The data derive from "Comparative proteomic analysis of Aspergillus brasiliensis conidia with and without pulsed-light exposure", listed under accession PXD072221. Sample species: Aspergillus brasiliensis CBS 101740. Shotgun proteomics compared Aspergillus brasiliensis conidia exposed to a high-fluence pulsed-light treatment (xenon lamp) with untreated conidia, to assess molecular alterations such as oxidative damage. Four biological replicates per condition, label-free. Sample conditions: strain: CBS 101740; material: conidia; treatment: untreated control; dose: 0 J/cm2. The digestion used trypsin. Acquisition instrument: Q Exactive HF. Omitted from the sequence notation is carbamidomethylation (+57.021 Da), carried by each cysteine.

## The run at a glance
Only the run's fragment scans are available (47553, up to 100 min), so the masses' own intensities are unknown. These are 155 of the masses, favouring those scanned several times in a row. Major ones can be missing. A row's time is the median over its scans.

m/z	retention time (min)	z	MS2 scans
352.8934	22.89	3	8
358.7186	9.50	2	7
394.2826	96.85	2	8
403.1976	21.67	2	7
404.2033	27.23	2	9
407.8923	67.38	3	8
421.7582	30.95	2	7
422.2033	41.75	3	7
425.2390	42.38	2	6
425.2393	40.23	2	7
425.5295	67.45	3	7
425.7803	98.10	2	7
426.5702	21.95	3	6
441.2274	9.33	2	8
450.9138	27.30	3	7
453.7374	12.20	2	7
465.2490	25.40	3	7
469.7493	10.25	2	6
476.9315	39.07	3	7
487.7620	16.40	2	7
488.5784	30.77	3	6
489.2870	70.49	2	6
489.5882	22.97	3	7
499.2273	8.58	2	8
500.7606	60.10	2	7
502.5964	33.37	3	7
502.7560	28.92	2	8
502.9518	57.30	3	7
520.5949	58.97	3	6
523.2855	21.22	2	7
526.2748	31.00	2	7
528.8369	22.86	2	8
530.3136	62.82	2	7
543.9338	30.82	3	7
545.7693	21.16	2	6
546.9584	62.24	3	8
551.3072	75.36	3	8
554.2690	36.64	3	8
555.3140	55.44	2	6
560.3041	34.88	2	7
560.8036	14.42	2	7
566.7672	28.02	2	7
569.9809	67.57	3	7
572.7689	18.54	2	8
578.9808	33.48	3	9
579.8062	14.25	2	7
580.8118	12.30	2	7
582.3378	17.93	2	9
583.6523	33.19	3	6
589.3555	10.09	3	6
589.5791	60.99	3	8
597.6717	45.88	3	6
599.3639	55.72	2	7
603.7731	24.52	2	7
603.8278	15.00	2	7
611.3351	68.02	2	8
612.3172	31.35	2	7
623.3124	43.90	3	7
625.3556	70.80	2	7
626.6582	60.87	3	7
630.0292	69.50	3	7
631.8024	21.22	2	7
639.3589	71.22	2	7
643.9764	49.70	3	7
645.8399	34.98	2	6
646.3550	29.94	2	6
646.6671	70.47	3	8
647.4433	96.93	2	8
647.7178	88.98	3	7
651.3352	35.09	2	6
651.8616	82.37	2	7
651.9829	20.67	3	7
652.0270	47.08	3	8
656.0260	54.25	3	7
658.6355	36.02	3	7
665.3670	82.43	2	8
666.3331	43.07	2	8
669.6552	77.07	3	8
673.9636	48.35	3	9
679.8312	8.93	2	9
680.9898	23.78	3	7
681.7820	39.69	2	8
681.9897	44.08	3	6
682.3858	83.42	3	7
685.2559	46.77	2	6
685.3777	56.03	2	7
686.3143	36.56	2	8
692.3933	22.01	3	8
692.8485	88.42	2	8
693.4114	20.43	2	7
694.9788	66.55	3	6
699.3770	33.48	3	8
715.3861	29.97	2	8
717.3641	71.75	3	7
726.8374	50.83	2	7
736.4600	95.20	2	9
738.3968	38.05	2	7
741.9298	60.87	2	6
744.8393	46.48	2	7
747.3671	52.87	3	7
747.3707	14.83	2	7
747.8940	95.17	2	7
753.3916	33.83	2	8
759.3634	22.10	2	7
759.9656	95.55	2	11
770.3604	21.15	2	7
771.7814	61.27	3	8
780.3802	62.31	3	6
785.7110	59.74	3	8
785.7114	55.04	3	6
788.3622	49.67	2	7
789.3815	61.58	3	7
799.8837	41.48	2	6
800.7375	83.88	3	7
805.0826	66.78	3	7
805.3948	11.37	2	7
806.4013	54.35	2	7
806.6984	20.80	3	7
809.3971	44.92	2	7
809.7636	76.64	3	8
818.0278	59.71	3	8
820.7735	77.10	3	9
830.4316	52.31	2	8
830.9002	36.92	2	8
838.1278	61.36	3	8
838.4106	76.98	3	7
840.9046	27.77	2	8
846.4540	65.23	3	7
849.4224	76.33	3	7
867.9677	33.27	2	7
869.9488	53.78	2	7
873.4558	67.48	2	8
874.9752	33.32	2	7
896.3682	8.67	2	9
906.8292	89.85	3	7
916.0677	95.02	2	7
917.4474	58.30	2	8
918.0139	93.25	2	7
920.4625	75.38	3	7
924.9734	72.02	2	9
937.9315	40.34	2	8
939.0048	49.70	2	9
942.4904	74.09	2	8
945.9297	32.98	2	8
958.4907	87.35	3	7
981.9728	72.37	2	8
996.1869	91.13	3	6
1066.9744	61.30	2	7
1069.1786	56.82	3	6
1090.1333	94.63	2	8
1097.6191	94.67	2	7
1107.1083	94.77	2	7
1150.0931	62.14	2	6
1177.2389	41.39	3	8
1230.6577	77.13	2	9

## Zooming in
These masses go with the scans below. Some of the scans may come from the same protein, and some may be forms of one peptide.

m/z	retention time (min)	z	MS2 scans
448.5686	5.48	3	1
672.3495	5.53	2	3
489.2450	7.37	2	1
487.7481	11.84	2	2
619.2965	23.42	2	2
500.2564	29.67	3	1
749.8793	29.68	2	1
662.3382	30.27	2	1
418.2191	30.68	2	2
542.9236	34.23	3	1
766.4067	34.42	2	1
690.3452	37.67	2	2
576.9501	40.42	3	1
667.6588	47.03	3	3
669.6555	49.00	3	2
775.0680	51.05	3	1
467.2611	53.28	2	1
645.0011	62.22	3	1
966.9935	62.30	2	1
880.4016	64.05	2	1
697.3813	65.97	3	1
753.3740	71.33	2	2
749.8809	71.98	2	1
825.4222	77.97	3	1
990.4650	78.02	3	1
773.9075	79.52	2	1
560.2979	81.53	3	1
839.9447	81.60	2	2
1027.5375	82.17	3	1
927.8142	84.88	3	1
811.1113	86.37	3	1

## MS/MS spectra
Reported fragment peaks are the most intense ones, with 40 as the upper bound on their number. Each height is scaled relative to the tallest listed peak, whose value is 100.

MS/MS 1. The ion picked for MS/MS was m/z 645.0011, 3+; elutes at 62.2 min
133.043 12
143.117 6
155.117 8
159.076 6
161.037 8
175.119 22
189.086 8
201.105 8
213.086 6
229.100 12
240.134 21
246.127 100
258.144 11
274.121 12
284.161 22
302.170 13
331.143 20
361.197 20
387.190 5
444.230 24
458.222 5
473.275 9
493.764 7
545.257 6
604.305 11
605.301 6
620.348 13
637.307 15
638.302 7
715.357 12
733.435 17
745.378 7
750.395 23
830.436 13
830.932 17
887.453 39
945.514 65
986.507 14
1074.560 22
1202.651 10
Identified fragments:
y_1 +R: 175.119
y_5: 620.348
y_6 +I: 733.435
y_8 +PD: 945.514
y_9 +E: 1074.560
y_10 +K: 1202.651
y_13²⁺ +SAE: 745.378
y_15²⁺ +GL: 830.436
b_2 +CI: 274.121
b_3 +G: 331.143
b_4 +L: 444.230
a_1: 133.043
a_2: 246.127
int. SA: 159.076
int. PD: 213.086
int. EK-H2O: 240.134
int. EK: 258.144
int. AEKE: 458.222
y_15²⁺ isotope: 830.932
Best hit: CIGLSAEKEPDIFNAIR
How sure: almost certain, 99%
Next best: n/a
Source protein: Phosphoenolpyruvate carboxykinase (ATP) (ASPBRDRAFT_166695, A0A1L9V113)

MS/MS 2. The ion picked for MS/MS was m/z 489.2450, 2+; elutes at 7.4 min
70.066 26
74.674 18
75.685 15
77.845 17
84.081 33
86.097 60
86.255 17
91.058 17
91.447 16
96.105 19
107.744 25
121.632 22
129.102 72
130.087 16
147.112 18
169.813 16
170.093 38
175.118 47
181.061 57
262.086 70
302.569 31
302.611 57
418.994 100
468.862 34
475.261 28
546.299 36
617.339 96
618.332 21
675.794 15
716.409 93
Identified fragments:
y_1 +R: 175.118
y_4 +SVN: 475.261
y_5 +A: 546.299
y_6 +A: 617.339
y_7 +V: 716.409
b_2 +NM[+15.9949]: 262.086
Best hit: NM[+15.9949]VAASVNR
How sure: almost certain, 99%
Next best: n/a
Source protein: Phosphoenolpyruvate carboxykinase (ATP) (ASPBRDRAFT_166695, A0A1L9V113)

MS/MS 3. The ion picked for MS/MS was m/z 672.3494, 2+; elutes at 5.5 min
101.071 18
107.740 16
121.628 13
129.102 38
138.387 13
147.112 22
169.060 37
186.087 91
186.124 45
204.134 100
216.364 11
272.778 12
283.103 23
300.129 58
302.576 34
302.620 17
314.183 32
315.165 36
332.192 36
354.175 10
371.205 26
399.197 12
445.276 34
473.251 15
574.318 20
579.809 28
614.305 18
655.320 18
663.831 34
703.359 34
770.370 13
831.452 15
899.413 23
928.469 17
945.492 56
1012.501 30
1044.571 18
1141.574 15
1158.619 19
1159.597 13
Identified fragments:
y_1 +K: 147.112
y_2 +G: 204.134
y_3 +Q: 332.192
y_4 +I: 445.276
y_5 +E: 574.318
y_6 +E: 703.359
y_7 +K: 831.452
y_8 +N: 945.492
y_8²⁺: 473.251
y_9 +V: 1044.571
y_10 +N: 1158.619
y_10²⁺: 579.809
b_2 +GQ: 186.087
b_3 +N: 300.129
b_4 +V: 399.197
b_7 +NKE: 770.370
b_8 +E: 899.413
b_9 +I: 1012.501
y_1-H2O: 129.102
y_2-H2O: 186.124
y_3-H2O: 314.183
y_3-NH3: 315.165
y_8-NH3: 928.469
y_10-NH3: 1141.574
b_2-NH3: 169.060
b_3-NH3: 283.103
a_4: 371.205
parent-NH3²⁺: 663.831
Q immonium: 101.071
Best hit: GQNVNKEEIQGK
How sure: almost certain, 99%
Next best: n/a
Source protein: NmrA-like domain-containing protein (ASPBRDRAFT_36380, A0A1L9UZN0)

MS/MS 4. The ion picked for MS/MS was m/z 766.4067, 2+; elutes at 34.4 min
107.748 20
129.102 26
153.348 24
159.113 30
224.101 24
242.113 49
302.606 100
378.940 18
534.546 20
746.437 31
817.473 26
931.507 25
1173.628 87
Identified fragments:
y_7: 746.437
y_8 +A: 817.473
y_9 +N: 931.507
y_12 +GAN: 1173.628
y_1-H2O: 129.102
b_3-H2O: 242.113
Best hit: ATSVGANNASAQSLLK
How sure: highly likely, 90%
Next best: n/a
Source protein: Proteasome subunit alpha type (ASPBRDRAFT_50814, A0A1L9V270)

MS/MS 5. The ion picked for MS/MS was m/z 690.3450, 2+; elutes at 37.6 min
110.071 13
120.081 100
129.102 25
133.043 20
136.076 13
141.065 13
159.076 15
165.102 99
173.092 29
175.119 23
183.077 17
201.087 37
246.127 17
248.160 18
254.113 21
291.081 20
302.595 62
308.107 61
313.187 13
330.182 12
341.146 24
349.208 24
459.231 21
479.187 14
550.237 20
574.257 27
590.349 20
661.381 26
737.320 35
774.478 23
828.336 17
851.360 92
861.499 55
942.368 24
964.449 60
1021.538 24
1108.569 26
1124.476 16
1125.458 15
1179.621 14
Identified fragments:
y_2 +TK: 248.160
y_3 +T: 349.208
y_5 +QL: 590.349
y_6 +A: 661.381
y_7 +L: 774.478
y_8 +S: 861.499
y_9 +C: 1021.538
y_10 +S: 1108.569
y_11 +A: 1179.621
b_2 +EA: 201.087
y_1-H2O: 129.102
b_2-H2O: 183.077
b_3-H2O: 254.113
b_4-H2O: 341.146
a_2: 173.092
int. LAQ: 313.187
C(cam) immonium: 133.043
Best hit: EAASCSLAQLTTK
How sure: almost certain, 99%
Next best: n/a
Source protein: Small ribosomal subunit protein eS1 (RPS1, A0A1L9UAU6)

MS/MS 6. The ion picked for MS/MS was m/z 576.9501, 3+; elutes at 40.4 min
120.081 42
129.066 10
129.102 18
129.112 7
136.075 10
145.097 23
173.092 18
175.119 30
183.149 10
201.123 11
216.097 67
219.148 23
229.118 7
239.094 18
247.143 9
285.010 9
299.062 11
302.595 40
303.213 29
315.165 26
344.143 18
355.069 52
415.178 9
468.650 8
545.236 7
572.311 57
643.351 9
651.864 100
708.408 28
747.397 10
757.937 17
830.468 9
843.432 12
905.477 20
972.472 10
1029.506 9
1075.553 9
Identified fragments:
y_1 +R: 175.119
y_2 +K: 303.213
y_5 +PGD: 572.311
y_8 +GVD: 843.432
y_9 +E: 972.472
b_2 +TA: 173.092
a_2: 145.097
int. IDD: 344.143
int. AIDD: 415.178
R immonium: 129.112
Best hit: TAIDDLAGEGVDPGDKR
How sure: highly likely, 90%
Next best: n/a
Source protein: Signal recognition particle subunit SRP68 (ASPBRDRAFT_40422, A0A1L9UU09)

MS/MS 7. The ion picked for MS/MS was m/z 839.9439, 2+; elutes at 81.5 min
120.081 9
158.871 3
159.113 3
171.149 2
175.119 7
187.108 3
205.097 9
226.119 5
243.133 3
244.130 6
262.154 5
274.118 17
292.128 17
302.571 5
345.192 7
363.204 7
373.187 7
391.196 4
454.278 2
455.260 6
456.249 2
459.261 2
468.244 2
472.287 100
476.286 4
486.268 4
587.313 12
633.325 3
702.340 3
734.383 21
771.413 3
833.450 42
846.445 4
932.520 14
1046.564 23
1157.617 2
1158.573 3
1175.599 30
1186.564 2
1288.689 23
Identified fragments:
y_1 +R: 175.119
y_2 +S: 262.154
y_4 +PI: 472.287
y_5 +D: 587.313
y_6 +F: 734.383
y_7 +V: 833.450
y_8 +V: 932.520
y_9 +N: 1046.564
y_10 +E: 1175.599
y_11 +L: 1288.689
b_2 +FG: 205.097
b_3 +S: 292.128
b_4 +V: 391.196
b_6 +LE: 633.325
y_4-H2O: 454.278
y_4-NH3: 455.260
y_10-NH3: 1158.573
b_3-H2O: 274.118
b_4-H2O: 373.187
b_5-H2O: 486.268
a_4: 363.204
int. SV-CO: 159.113
int. SV: 187.108
int. GSV-H2O: 226.119
int. LE: 243.133
int. GSV: 244.130
F immonium: 120.081
Best hit: FGSVLENVVFDPISR
How sure: almost certain, 99%
Next best: n/a
Source protein: Phosphoenolpyruvate carboxykinase (ATP) (ASPBRDRAFT_166695, A0A1L9V113)

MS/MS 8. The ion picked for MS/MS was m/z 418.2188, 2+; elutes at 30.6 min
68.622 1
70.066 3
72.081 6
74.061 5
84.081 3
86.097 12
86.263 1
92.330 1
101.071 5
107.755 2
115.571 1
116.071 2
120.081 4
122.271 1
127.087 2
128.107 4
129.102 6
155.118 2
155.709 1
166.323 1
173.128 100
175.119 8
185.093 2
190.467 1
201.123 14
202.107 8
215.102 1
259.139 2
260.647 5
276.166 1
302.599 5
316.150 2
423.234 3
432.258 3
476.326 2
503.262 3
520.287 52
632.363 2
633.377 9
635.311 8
Identified fragments:
y_1 +R: 175.119
y_2 +T: 276.166
y_3 +F: 423.234
y_4 +P: 520.287
y_4²⁺: 260.647
y_5 +D: 635.311
b_2 +TV: 201.123
b_3 +D: 316.150
y_2-NH3: 259.139
y_4-NH3: 503.262
a_1: 74.061
a_2: 173.128
int. VD: 215.102
P immonium: 70.066
V immonium: 72.081
F immonium: 120.081
Best hit: TVDPFTR
How sure: almost certain, 99%
Next best: n/a
Source protein: Small ribosomal subunit protein eS1 (RPS1, A0A1L9UAU6)

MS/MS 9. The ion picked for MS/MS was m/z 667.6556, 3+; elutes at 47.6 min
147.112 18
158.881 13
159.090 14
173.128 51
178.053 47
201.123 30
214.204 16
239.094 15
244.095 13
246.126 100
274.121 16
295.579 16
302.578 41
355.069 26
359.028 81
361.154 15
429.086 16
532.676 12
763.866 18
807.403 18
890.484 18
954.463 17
Identified fragments:
y_1 +K: 147.112
y_6: 807.403
y_7 +F: 954.463
y_13²⁺: 763.866
b_2 +CL: 274.121
b_3 +S: 361.154
a_2: 246.126
Best hit: CLSLAGDDLTFEQM[+15.9949]QKK with an M+1 precursor
How sure: highly likely, 90%
Next best: n/a
Source protein: NmrA-like domain-containing protein (ASPBRDRAFT_36380, A0A1L9UZN0)

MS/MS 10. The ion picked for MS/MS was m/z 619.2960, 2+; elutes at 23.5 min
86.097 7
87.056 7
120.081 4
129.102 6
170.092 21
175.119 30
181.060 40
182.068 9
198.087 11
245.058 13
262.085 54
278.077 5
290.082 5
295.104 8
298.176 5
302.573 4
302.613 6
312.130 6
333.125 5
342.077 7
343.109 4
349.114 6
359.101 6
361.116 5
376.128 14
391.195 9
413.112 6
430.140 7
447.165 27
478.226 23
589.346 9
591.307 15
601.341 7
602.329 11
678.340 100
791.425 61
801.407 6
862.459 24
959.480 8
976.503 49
Identified fragments: no assignments
Best hit: no confident match

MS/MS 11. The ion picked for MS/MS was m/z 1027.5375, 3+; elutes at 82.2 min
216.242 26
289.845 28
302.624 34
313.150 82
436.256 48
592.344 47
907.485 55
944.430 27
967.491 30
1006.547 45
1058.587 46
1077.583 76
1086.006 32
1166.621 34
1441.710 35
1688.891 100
Identified fragments:
y_4: 436.256
y_6 +GV: 592.344
y_9 +SDI: 907.485
y_10 +V: 1006.547
y_11 +A: 1077.583
y_16: 1688.891
y_22-NH3²⁺: 1166.621
Best hit: VSATAWDAYLQGKPLQCIAVSDIGVFAAK with an M+1 precursor
How sure: about even, 60%
Next best: n/a
Source protein: NmrA-like domain-containing protein (ASPBRDRAFT_36380, A0A1L9UZN0), if the peptide is right

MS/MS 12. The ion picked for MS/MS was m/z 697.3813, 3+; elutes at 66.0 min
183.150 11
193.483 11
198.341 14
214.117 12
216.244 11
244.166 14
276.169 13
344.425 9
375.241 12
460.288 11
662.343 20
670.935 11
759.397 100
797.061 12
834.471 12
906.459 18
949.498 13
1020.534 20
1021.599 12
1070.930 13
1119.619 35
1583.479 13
Identified fragments:
y_4: 460.288
y_6 +SD: 662.343
y_7 +P: 759.397
y_8 +F: 906.459
b_10: 1021.599
b_18-H2O²⁺: 949.498
Best hit: SKPIPSLALNYFPSDATIR
How sure: highly likely, 90%
Next best: n/a
Source protein: Signal recognition particle subunit SRP68 (ASPBRDRAFT_40422, A0A1L9UU09)

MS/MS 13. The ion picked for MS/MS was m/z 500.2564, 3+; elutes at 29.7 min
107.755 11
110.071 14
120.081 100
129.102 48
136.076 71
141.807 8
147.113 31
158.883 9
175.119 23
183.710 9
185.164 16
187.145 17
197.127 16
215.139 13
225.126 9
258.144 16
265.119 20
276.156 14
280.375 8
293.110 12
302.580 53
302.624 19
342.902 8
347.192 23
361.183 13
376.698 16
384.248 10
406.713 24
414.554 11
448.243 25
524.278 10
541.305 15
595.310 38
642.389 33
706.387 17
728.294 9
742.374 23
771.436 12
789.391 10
Identified fragments:
y_1 +K: 147.113
y_2 +E: 276.156
y_3 +A: 347.192
y_4 +T: 448.243
y_5 +F: 595.310
y_6 +F: 742.374
y_1-H2O: 129.102
y_2-H2O: 258.144
b_2-H2O: 225.126
b_5-H2O: 524.278
a_2: 215.139
F immonium: 120.081
Best hit: ELKGNQSFFTAEK
How sure: almost certain, 99%
Next best: n/a
Source protein: NAD-dependent epimerase/dehydratase domain-containing protein (ASPBRDRAFT_39549, A0A1L9US23)

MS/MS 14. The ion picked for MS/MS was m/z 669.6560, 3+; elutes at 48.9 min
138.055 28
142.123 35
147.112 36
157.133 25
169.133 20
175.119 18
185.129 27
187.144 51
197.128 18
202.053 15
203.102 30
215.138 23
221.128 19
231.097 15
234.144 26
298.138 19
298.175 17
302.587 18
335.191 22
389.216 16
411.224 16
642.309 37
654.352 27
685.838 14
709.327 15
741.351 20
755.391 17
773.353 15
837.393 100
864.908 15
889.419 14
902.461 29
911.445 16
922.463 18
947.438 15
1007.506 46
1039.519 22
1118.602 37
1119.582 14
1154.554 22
Identified fragments:
y_1 +K: 147.112
y_2 +S: 234.144
y_3 +T: 335.191
y_6 +SGY: 642.309
y_7 +I: 755.391
y_8 +F: 902.461
y_9 +H: 1039.519
y_16²⁺: 947.438
b_2 +LT: 215.138
y_12-NH3²⁺: 709.327
y_13-NH3²⁺: 773.353
b_2-H2O: 197.128
b_3-H2O: 298.175
a_2: 187.144
int. TT: 203.102
int. TE: 231.097
Best hit: LTTEQTM[+15.9949]FHFISGYTSK
How sure: almost certain, 99%
Next best: n/a
Source protein: Phosphoenolpyruvate carboxykinase (ATP) (ASPBRDRAFT_166695, A0A1L9V113)

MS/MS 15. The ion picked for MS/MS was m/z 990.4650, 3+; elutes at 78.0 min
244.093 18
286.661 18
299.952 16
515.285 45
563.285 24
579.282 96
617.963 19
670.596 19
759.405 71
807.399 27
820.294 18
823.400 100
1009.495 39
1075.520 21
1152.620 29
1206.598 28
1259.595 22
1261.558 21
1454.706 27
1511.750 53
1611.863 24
Identified fragments: no assignments
Best hit: unidentified

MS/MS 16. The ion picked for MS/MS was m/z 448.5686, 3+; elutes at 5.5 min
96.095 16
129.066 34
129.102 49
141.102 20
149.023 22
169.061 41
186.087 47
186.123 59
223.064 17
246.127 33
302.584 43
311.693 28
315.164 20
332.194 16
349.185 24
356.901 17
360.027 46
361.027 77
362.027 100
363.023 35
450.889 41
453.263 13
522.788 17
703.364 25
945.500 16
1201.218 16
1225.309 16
Same neutral mass as scan 3, in a different charge state and at about the same time. The peaks in common include scan 3's b_2, y_3, y_6 and y_8.
Identified fragments:
y_3 +QGK: 332.194
y_6 +EEI: 703.364
y_8 +NK: 945.500
y_9²⁺ +V: 522.788
b_2 +GQ: 186.087
y_1-H2O: 129.102
y_2-H2O: 186.123
y_3-NH3: 315.164
b_2-NH3: 169.061
Best hit: GQNVNKEEIQGK
How sure: highly likely, 90%
Next best: n/a
Source protein: NmrA-like domain-containing protein (ASPBRDRAFT_36380, A0A1L9UZN0)

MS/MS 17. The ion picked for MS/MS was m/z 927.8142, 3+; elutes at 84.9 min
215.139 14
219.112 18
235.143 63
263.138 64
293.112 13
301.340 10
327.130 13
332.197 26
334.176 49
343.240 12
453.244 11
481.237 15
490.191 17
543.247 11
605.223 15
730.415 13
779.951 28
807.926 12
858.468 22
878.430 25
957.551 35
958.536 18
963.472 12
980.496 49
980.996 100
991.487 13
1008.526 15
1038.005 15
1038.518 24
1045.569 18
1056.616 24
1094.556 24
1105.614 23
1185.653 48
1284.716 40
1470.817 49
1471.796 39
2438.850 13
Identified fragments:
y_6: 730.415
y_7 +Q: 858.468
y_8 +V: 957.551
y_9 +V: 1056.616
y_10 +E: 1185.653
y_11 +V: 1284.716
y_12 +W: 1470.817
y_16²⁺: 980.496
y_17²⁺ +D: 1038.005
y_18²⁺ +L: 1094.556
b_2 +YV: 263.138
b_3 +A: 334.176
b_4 +F: 481.237
a_2: 235.143
int. AF: 219.112
int. PDN: 327.130
int. AFI: 332.197
int. PDNY: 490.191
y_16²⁺ isotope: 980.996
Best hit: YVAFILDPDNYWVEVVQNEALKR
How sure: almost certain, 99%
Next best: n/a
Source protein: Lactoylglutathione lyase (ASPBRDRAFT_190969, A0A1L9V154)

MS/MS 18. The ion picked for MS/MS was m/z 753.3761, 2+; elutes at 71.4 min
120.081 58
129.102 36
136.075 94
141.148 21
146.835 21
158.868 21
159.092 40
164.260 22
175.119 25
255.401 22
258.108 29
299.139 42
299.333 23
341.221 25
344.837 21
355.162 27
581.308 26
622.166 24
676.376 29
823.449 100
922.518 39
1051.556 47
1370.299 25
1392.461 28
Identified fragments:
y_1 +R: 175.119
y_6: 676.376
y_7 +F: 823.449
y_8 +V: 922.518
y_9 +E: 1051.556
y_10-H2O²⁺: 581.308
a_2: 299.139
int. QE: 258.108
F immonium: 120.081
Y immonium: 136.075
Best hit: YYQEVFGMTLVR
How sure: highly likely, 90%
Next best: n/a
Source protein: Lactoylglutathione lyase (ASPBRDRAFT_190969, A0A1L9V154)

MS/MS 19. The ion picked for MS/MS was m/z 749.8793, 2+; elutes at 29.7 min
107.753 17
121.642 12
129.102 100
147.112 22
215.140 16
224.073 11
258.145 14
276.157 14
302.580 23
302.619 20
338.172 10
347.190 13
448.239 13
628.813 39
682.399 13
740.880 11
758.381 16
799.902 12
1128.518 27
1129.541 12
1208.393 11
The same neutral mass as scan 13, in a different charge state and at about the same time. The peaks in common include scan 13's y_1, y_2, y_3 and y_4.
Identified fragments:
y_1 +K: 147.112
y_2 +E: 276.157
y_3 +A: 347.190
y_4 +T: 448.239
y_10: 1128.518
y_11²⁺ +K: 628.813
y_1-H2O: 129.102
y_2-H2O: 258.145
a_2: 215.140
parent-H2O²⁺: 740.880
Best hit: ELKGNQSFFTAEK
How sure: almost certain, 99%
Next best: n/a
Source protein: NAD-dependent epimerase/dehydratase domain-containing protein (ASPBRDRAFT_39549, A0A1L9US23)

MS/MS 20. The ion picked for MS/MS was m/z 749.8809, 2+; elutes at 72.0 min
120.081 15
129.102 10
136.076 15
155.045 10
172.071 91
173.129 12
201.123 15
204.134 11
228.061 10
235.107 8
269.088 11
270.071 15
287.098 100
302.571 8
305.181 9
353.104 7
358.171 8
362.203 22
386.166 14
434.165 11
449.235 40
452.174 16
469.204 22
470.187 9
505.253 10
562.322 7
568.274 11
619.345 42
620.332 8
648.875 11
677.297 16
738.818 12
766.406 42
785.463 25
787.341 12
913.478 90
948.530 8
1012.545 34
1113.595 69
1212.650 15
Identified fragments:
y_2 +GK: 204.134
y_3 +T: 305.181
y_4 +G: 362.203
y_5 +S: 449.235
y_6 +L: 562.322
y_7 +G: 619.345
y_8 +F: 766.406
y_9 +F: 913.478
y_10 +V: 1012.545
y_11 +T: 1113.595
y_12 +V: 1212.650
b_2 +NG: 172.071
b_3 +D: 287.098
b_4 +V: 386.166
y_1-H2O: 129.102
b_2-NH3: 155.045
b_3-H2O: 269.088
b_3-NH3: 270.071
b_5-H2O: 469.204
b_5-NH3: 470.187
b_6-H2O: 568.274
a_4: 358.171
int. VT-CO: 173.129
int. VT: 201.123
F immonium: 120.081
Best hit: NGDVTVFFGLSGTGK
How sure: almost certain, 99%
Next best: n/a
Source protein: Phosphoenolpyruvate carboxykinase (ATP) (ASPBRDRAFT_166695, A0A1L9V113)

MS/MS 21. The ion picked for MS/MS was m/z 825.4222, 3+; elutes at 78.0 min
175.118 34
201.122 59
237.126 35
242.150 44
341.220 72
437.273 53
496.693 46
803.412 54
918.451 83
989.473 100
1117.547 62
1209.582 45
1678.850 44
Identified fragments:
y_1 +R: 175.118
y_7: 803.412
y_8 +D: 918.451
y_9 +A: 989.473
y_11 +GA: 1117.547
b_2 +QL: 242.150
b_3 +V: 341.220
b_4-NH3: 437.273
Best hit: QLVLVLEDQETSGAADTDVLEAR with an M+2 precursor
How sure: highly likely, 90%
Next best: n/a
Source protein: Signal recognition particle subunit SRP68 (ASPBRDRAFT_40422, A0A1L9UU09)

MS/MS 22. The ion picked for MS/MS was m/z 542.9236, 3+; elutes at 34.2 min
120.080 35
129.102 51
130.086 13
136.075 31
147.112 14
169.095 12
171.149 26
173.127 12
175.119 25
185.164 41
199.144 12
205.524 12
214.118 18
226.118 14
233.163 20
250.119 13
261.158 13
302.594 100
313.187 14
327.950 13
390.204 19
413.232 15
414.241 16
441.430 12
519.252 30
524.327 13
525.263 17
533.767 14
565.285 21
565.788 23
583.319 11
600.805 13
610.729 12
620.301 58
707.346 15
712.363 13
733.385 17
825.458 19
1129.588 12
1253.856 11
Identified fragments:
y_1 +R: 175.119
y_4 +ENT: 519.252
y_5 +T: 620.301
y_6 +L: 733.385
b_2 +VV: 199.144
b_3 +N: 313.187
a_2: 171.149
Y immonium: 136.075
Best hit: VVNYDDSTLTENTR
How sure: almost certain, 99%
Next best: n/a
Source protein: Phosphoenolpyruvate carboxykinase (ATP) (ASPBRDRAFT_166695, A0A1L9V113)

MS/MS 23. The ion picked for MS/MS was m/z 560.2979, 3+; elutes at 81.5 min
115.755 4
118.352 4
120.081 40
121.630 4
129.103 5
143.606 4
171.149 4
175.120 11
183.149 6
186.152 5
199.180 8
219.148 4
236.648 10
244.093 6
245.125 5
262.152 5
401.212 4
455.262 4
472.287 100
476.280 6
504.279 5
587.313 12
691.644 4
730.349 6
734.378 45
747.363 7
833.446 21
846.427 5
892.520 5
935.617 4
The same neutral mass as scan 7, in a different charge state and at about the same time. The peaks in common include scan 7's y_1, y_2, y_4, y_5, y_6 and y_7.
Identified fragments:
y_1 +R: 175.120
y_2 +S: 262.152
y_4 +PI: 472.287
y_4²⁺: 236.648
y_5 +D: 587.313
y_6 +F: 734.378
y_7 +V: 833.446
b_5: 504.279
b_7 +EN: 747.363
b_8 +V: 846.427
y_2-NH3: 245.125
y_4-NH3: 455.262
b_7-NH3: 730.349
int. EN: 244.093
F immonium: 120.081
Best hit: FGSVLENVVFDPISR
How sure: almost certain, 99%
Next best: n/a
Source protein: Phosphoenolpyruvate carboxykinase (ATP) (ASPBRDRAFT_166695, A0A1L9V113)

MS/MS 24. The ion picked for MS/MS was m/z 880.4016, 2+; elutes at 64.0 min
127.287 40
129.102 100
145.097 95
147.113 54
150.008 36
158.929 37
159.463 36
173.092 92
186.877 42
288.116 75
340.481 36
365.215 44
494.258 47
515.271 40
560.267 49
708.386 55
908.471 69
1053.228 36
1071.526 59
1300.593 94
Identified fragments:
y_1 +K: 147.113
y_3 +AF: 365.215
y_4 +E: 494.258
y_6 +TL: 708.386
y_8 +EA: 908.471
y_9 +Y: 1071.526
y_11 +ND: 1300.593
b_2 +TA: 173.092
b_3 +D: 288.116
y_1-H2O: 129.102
a_2: 145.097
Best hit: TADTANDYEATLEAFK
How sure: almost certain, 99%
Next best: n/a
Source protein: NAD-dependent epimerase/dehydratase domain-containing protein (ASPBRDRAFT_39549, A0A1L9US23)

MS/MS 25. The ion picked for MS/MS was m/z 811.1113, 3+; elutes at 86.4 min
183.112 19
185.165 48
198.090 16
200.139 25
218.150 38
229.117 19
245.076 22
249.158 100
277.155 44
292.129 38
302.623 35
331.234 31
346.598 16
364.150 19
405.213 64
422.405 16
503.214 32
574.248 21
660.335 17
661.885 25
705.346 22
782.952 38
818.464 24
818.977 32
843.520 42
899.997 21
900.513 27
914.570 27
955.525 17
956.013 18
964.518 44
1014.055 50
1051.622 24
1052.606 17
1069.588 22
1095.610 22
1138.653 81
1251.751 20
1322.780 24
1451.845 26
Identified fragments:
y_2 +AK: 218.150
y_3 +L: 331.234
y_9: 843.520
y_10 +A: 914.570
y_11 +H: 1051.622
y_12 +S: 1138.653
y_13 +I: 1251.751
y_14 +A: 1322.780
y_14²⁺: 661.885
y_15 +E: 1451.845
y_16²⁺ +L: 782.952
y_17²⁺ +A: 818.464
y_18²⁺ +Y: 899.997
y_19²⁺ +E: 964.518
y_20²⁺ +V: 1014.055
b_2 +LY: 277.155
b_3 +Q: 405.213
y_2-H2O: 200.139
y_19-H2O²⁺: 955.525
y_19-NH3²⁺: 956.013
y_21-NH3²⁺: 1069.588
a_2: 249.158
int. VE: 229.117
int. YQ: 292.129
int. EYA: 364.150
Best hit: LYQVEYALEAISHAGTALGILAK
How sure: almost certain, 99%
Next best: n/a
Source protein: Proteasome subunit alpha type (ASPBRDRAFT_50814, A0A1L9V270)

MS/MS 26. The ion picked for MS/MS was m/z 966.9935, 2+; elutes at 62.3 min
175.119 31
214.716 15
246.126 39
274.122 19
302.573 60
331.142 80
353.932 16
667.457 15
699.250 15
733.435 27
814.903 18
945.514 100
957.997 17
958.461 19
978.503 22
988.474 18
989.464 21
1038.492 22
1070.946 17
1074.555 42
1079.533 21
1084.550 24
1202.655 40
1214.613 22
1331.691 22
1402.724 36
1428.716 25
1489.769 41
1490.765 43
Same neutral mass as scan 1, at another charge and at about the same time. Shared peaks include scan 1's b_2, b_3, y_1, y_6, y_8, y_9 and y_10.
Identified fragments:
y_1 +R: 175.119
y_6: 733.435
y_8 +PD: 945.514
y_9 +E: 1074.555
y_10 +K: 1202.655
y_11 +E: 1331.691
y_12 +A: 1402.724
y_13 +S: 1489.769
b_2 +CI: 274.122
b_3 +G: 331.142
b_9: 988.474
a_2: 246.126
parent-H2O²⁺: 957.997
y_13 isotope: 1490.765
Best hit: CIGLSAEKEPDIFNAIR
How sure: almost certain, 99%
Next best: n/a
Source protein: Phosphoenolpyruvate carboxykinase (ATP) (ASPBRDRAFT_166695, A0A1L9V113)

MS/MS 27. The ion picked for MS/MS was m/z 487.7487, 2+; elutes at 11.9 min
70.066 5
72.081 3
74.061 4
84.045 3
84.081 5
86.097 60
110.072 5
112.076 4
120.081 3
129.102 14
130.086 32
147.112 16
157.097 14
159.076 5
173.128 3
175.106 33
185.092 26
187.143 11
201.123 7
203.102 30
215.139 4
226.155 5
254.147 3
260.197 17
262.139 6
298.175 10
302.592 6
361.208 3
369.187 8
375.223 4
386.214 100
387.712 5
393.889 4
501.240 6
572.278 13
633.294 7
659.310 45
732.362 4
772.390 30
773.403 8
Identified fragments:
y_3 +PNR: 386.214
y_4 +D: 501.240
y_5 +A: 572.278
y_6 +S: 659.310
y_7 +L: 772.390
b_2 +TT: 203.102
y_3-NH3: 369.187
b_2-H2O: 185.092
b_3-H2O: 298.175
a_1: 74.061
a_2: 175.106
int. SA: 159.076
int. LS-CO: 173.128
int. TL-CO: 187.143
int. LS: 201.123
int. TL: 215.139
P immonium: 70.066
L/I immonium: 86.097
Best hit: TTLSADPNR
How sure: almost certain, 99%
Next best: n/a
Source protein: Phosphoenolpyruvate carboxykinase (ATP) (ASPBRDRAFT_166695, A0A1L9V113)

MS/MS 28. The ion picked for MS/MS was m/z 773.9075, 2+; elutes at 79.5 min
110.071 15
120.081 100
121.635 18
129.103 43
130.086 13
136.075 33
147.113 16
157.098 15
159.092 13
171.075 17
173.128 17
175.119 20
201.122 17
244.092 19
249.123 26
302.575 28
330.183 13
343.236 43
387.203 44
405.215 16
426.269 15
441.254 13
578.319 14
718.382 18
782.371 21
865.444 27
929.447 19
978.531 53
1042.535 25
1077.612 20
Identified fragments:
y_1 +K: 147.113
y_3 +PV: 343.236
y_6 +YEM[+15.9949]: 782.371
y_7 +F: 929.447
y_8 +L: 1042.535
b_2 +GV: 157.098
b_4 +FT: 405.215
y_1-NH3: 130.086
y_6-CH4SO: 718.382
y_7-CH4SO: 865.444
y_8-CH4SO: 978.531
b_4-H2O: 387.203
a_2: 129.103
int. FT: 249.123
F immonium: 120.081
Y immonium: 136.075
Best hit: GVFTVLFYEM[+15.9949]PVK with an M+1 precursor
How sure: almost certain, 99%
Next best: n/a
Source protein: Phosphoenolpyruvate carboxykinase (ATP) (ASPBRDRAFT_166695, A0A1L9V113)

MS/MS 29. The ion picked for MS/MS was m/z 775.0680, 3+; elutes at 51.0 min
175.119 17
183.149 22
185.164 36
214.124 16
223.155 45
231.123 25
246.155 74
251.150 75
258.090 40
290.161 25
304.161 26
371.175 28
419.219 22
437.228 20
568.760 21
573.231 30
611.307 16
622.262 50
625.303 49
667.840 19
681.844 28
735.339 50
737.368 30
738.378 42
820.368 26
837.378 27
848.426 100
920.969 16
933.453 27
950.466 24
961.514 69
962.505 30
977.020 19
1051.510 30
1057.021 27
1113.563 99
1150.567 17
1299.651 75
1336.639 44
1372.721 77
Identified fragments:
y_1 +R: 175.119
y_2 +A: 246.155
y_5 +TCD: 622.262
y_6 +L: 735.339
y_7 +L: 848.426
y_8 +I: 961.514
y_12: 1372.721
y_17²⁺: 977.020
y_18²⁺ +C: 1057.021
y_19³⁺ +P: 737.368
b_3 +IPC: 371.175
b_11²⁺: 625.303
b_12²⁺ +I: 681.844
b_13²⁺ +I: 738.378
b_8-H2O: 933.453
a_2: 183.149
int. PC: 258.090
int. PCLSD: 573.231
Best hit: IPCLSDKHPSNIILLTCDAR
How sure: almost certain, 99%
Next best: n/a
Source protein: Phosphoenolpyruvate carboxykinase (ATP) (ASPBRDRAFT_166695, A0A1L9V113)

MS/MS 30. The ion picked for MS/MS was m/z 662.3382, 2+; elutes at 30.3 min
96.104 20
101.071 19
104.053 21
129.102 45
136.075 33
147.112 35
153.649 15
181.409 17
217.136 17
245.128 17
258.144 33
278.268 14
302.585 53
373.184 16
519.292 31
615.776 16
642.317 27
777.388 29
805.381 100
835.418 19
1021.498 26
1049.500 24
Identified fragments:
y_1 +K: 147.112
y_4 +PFQ: 519.292
b_6: 642.317
b_7 +Y: 805.381
b_9 +PF: 1049.500
y_1-H2O: 129.102
y_2-NH3: 258.144
a_7: 777.388
a_9: 1021.498
int. PF: 245.128
int. PFQ: 373.184
Q immonium: 101.071
Y immonium: 136.075
Best hit: RLEDAGYPFQK
How sure: highly likely, 90%
Next best: n/a
Source protein: Lactoylglutathione lyase (ASPBRDRAFT_190969, A0A1L9V154)

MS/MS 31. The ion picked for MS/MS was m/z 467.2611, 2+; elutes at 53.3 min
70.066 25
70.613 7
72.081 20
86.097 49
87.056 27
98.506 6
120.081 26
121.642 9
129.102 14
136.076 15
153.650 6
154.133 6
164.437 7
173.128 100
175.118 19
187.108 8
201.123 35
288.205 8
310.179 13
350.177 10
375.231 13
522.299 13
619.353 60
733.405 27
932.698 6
Identified fragments:
y_1 +R: 175.118
y_2 +L: 288.205
y_3 +S: 375.231
y_4 +F: 522.299
y_5 +P: 619.353
y_5²⁺: 310.179
y_6 +N: 733.405
b_2 +SL: 201.123
a_2: 173.128
P immonium: 70.066
L/I immonium: 86.097
N immonium: 87.056
F immonium: 120.081
Best hit: SLNPFSLR
How sure: almost certain, 99%
Next best: n/a
Source protein: NEDD8-activating enzyme E1 regulatory subunit (ASPBRDRAFT_112110, A0A1L9V0N6)

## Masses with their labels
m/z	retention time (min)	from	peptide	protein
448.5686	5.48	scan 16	GQNVNKEEIQGK	NmrA-like domain-containing protein (A0A1L9UZN0)
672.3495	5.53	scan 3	GQNVNKEEIQGK	NmrA-like domain-containing protein (A0A1L9UZN0)
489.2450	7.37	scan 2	NM[+15.9949]VAASVNR	Phosphoenolpyruvate carboxykinase (ATP) (A0A1L9V113)
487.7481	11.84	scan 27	TTLSADPNR	Phosphoenolpyruvate carboxykinase (ATP) (A0A1L9V113)
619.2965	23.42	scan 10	unlabelled	-
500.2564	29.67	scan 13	ELKGNQSFFTAEK	NAD-dependent epimerase/dehydratase domain-containing protein (A0A1L9US23)
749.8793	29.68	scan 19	ELKGNQSFFTAEK	NAD-dependent epimerase/dehydratase domain-containing protein (A0A1L9US23)
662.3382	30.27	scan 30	RLEDAGYPFQK	Lactoylglutathione lyase (A0A1L9V154)
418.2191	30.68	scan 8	TVDPFTR	RPS1
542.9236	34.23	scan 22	VVNYDDSTLTENTR	Phosphoenolpyruvate carboxykinase (ATP) (A0A1L9V113)
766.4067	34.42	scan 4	ATSVGANNASAQSLLK	Proteasome subunit alpha type (A0A1L9V270)
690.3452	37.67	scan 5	EAASCSLAQLTTK	RPS1
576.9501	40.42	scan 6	TAIDDLAGEGVDPGDKR	Signal recognition particle subunit SRP68 (A0A1L9UU09)
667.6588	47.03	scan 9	CLSLAGDDLTFEQM[+15.9949]QKK with an M+1 precursor	NmrA-like domain-containing protein (A0A1L9UZN0)
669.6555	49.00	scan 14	LTTEQTM[+15.9949]FHFISGYTSK	Phosphoenolpyruvate carboxykinase (ATP) (A0A1L9V113)
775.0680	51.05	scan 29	IPCLSDKHPSNIILLTCDAR	Phosphoenolpyruvate carboxykinase (ATP) (A0A1L9V113)
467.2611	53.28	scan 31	SLNPFSLR	NEDD8-activating enzyme E1 regulatory subunit (A0A1L9V0N6)
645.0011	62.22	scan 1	CIGLSAEKEPDIFNAIR	Phosphoenolpyruvate carboxykinase (ATP) (A0A1L9V113)
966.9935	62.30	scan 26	CIGLSAEKEPDIFNAIR	Phosphoenolpyruvate carboxykinase (ATP) (A0A1L9V113)
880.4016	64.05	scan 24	TADTANDYEATLEAFK	NAD-dependent epimerase/dehydratase domain-containing protein (A0A1L9US23)
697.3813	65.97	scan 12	SKPIPSLALNYFPSDATIR	Signal recognition particle subunit SRP68 (A0A1L9UU09)
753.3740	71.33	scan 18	YYQEVFGMTLVR	Lactoylglutathione lyase (A0A1L9V154)
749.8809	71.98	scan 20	NGDVTVFFGLSGTGK	Phosphoenolpyruvate carboxykinase (ATP) (A0A1L9V113)
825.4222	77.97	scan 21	QLVLVLEDQETSGAADTDVLEAR with an M+2 precursor	Signal recognition particle subunit SRP68 (A0A1L9UU09)
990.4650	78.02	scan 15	unlabelled	-
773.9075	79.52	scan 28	GVFTVLFYEM[+15.9949]PVK with an M+1 precursor	Phosphoenolpyruvate carboxykinase (ATP) (A0A1L9V113)
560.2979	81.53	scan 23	FGSVLENVVFDPISR	Phosphoenolpyruvate carboxykinase (ATP) (A0A1L9V113)
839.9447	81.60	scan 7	FGSVLENVVFDPISR	Phosphoenolpyruvate carboxykinase (ATP) (A0A1L9V113)
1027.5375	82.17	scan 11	VSATAWDAYLQGKPLQCIAVSDIGVFAAK with an M+1 precursor (uncertain)	NmrA-like domain-containing protein (A0A1L9UZN0), if the peptide is right
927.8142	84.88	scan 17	YVAFILDPDNYWVEVVQNEALKR	Lactoylglutathione lyase (A0A1L9V154)
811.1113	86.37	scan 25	LYQVEYALEAISHAGTALGILAK	Proteasome subunit alpha type (A0A1L9V270)

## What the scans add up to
- Scans 1, 2, 7, 14, 20, 22, 23, 26, 27, 28 and 29: 9 peptides of Phosphoenolpyruvate carboxykinase (ATP) (ASPBRDRAFT_166695, A0A1L9V113). These scans cover residues 44-52, 267-279, 294-317, 343-388, 401-420 and 429-445 of its 600 residues.
- Scans 3, 9 and 16: 2 peptides of NmrA-like domain-containing protein (ASPBRDRAFT_36380, A0A1L9UZN0). These scans cover residues 4-15 and 132-148 of its 217 residues. Scan 11 may belong here too.
- Scans 4 and 25: 2 peptides of Proteasome subunit alpha type (ASPBRDRAFT_50814, A0A1L9V270). These scans cover residues 18-40 and 161-176 of its 255 residues.
- Scans 5 and 8: 2 peptides of Small ribosomal subunit protein eS1 (RPS1, A0A1L9UAU6). These scans cover residues 20-26 and 175-187 of its 256 residues.
- Scans 6, 12 and 21: 3 peptides of Signal recognition particle subunit SRP68 (ASPBRDRAFT_40422, A0A1L9UU09). These scans cover residues 117-139, 206-224 and 322-338 of its 613 residues.
- Scans 13, 19 and 24: 2 peptides of NAD-dependent epimerase/dehydratase domain-containing protein (ASPBRDRAFT_39549, A0A1L9US23). These scans cover residues 91-106 and 299-311 of its 322 residues.
- Scans 17, 18 and 30: 3 peptides of Lactoylglutathione lyase (ASPBRDRAFT_190969, A0A1L9V154). These scans cover residues 114-124, 182-193 and 292-314 of its 318 residues.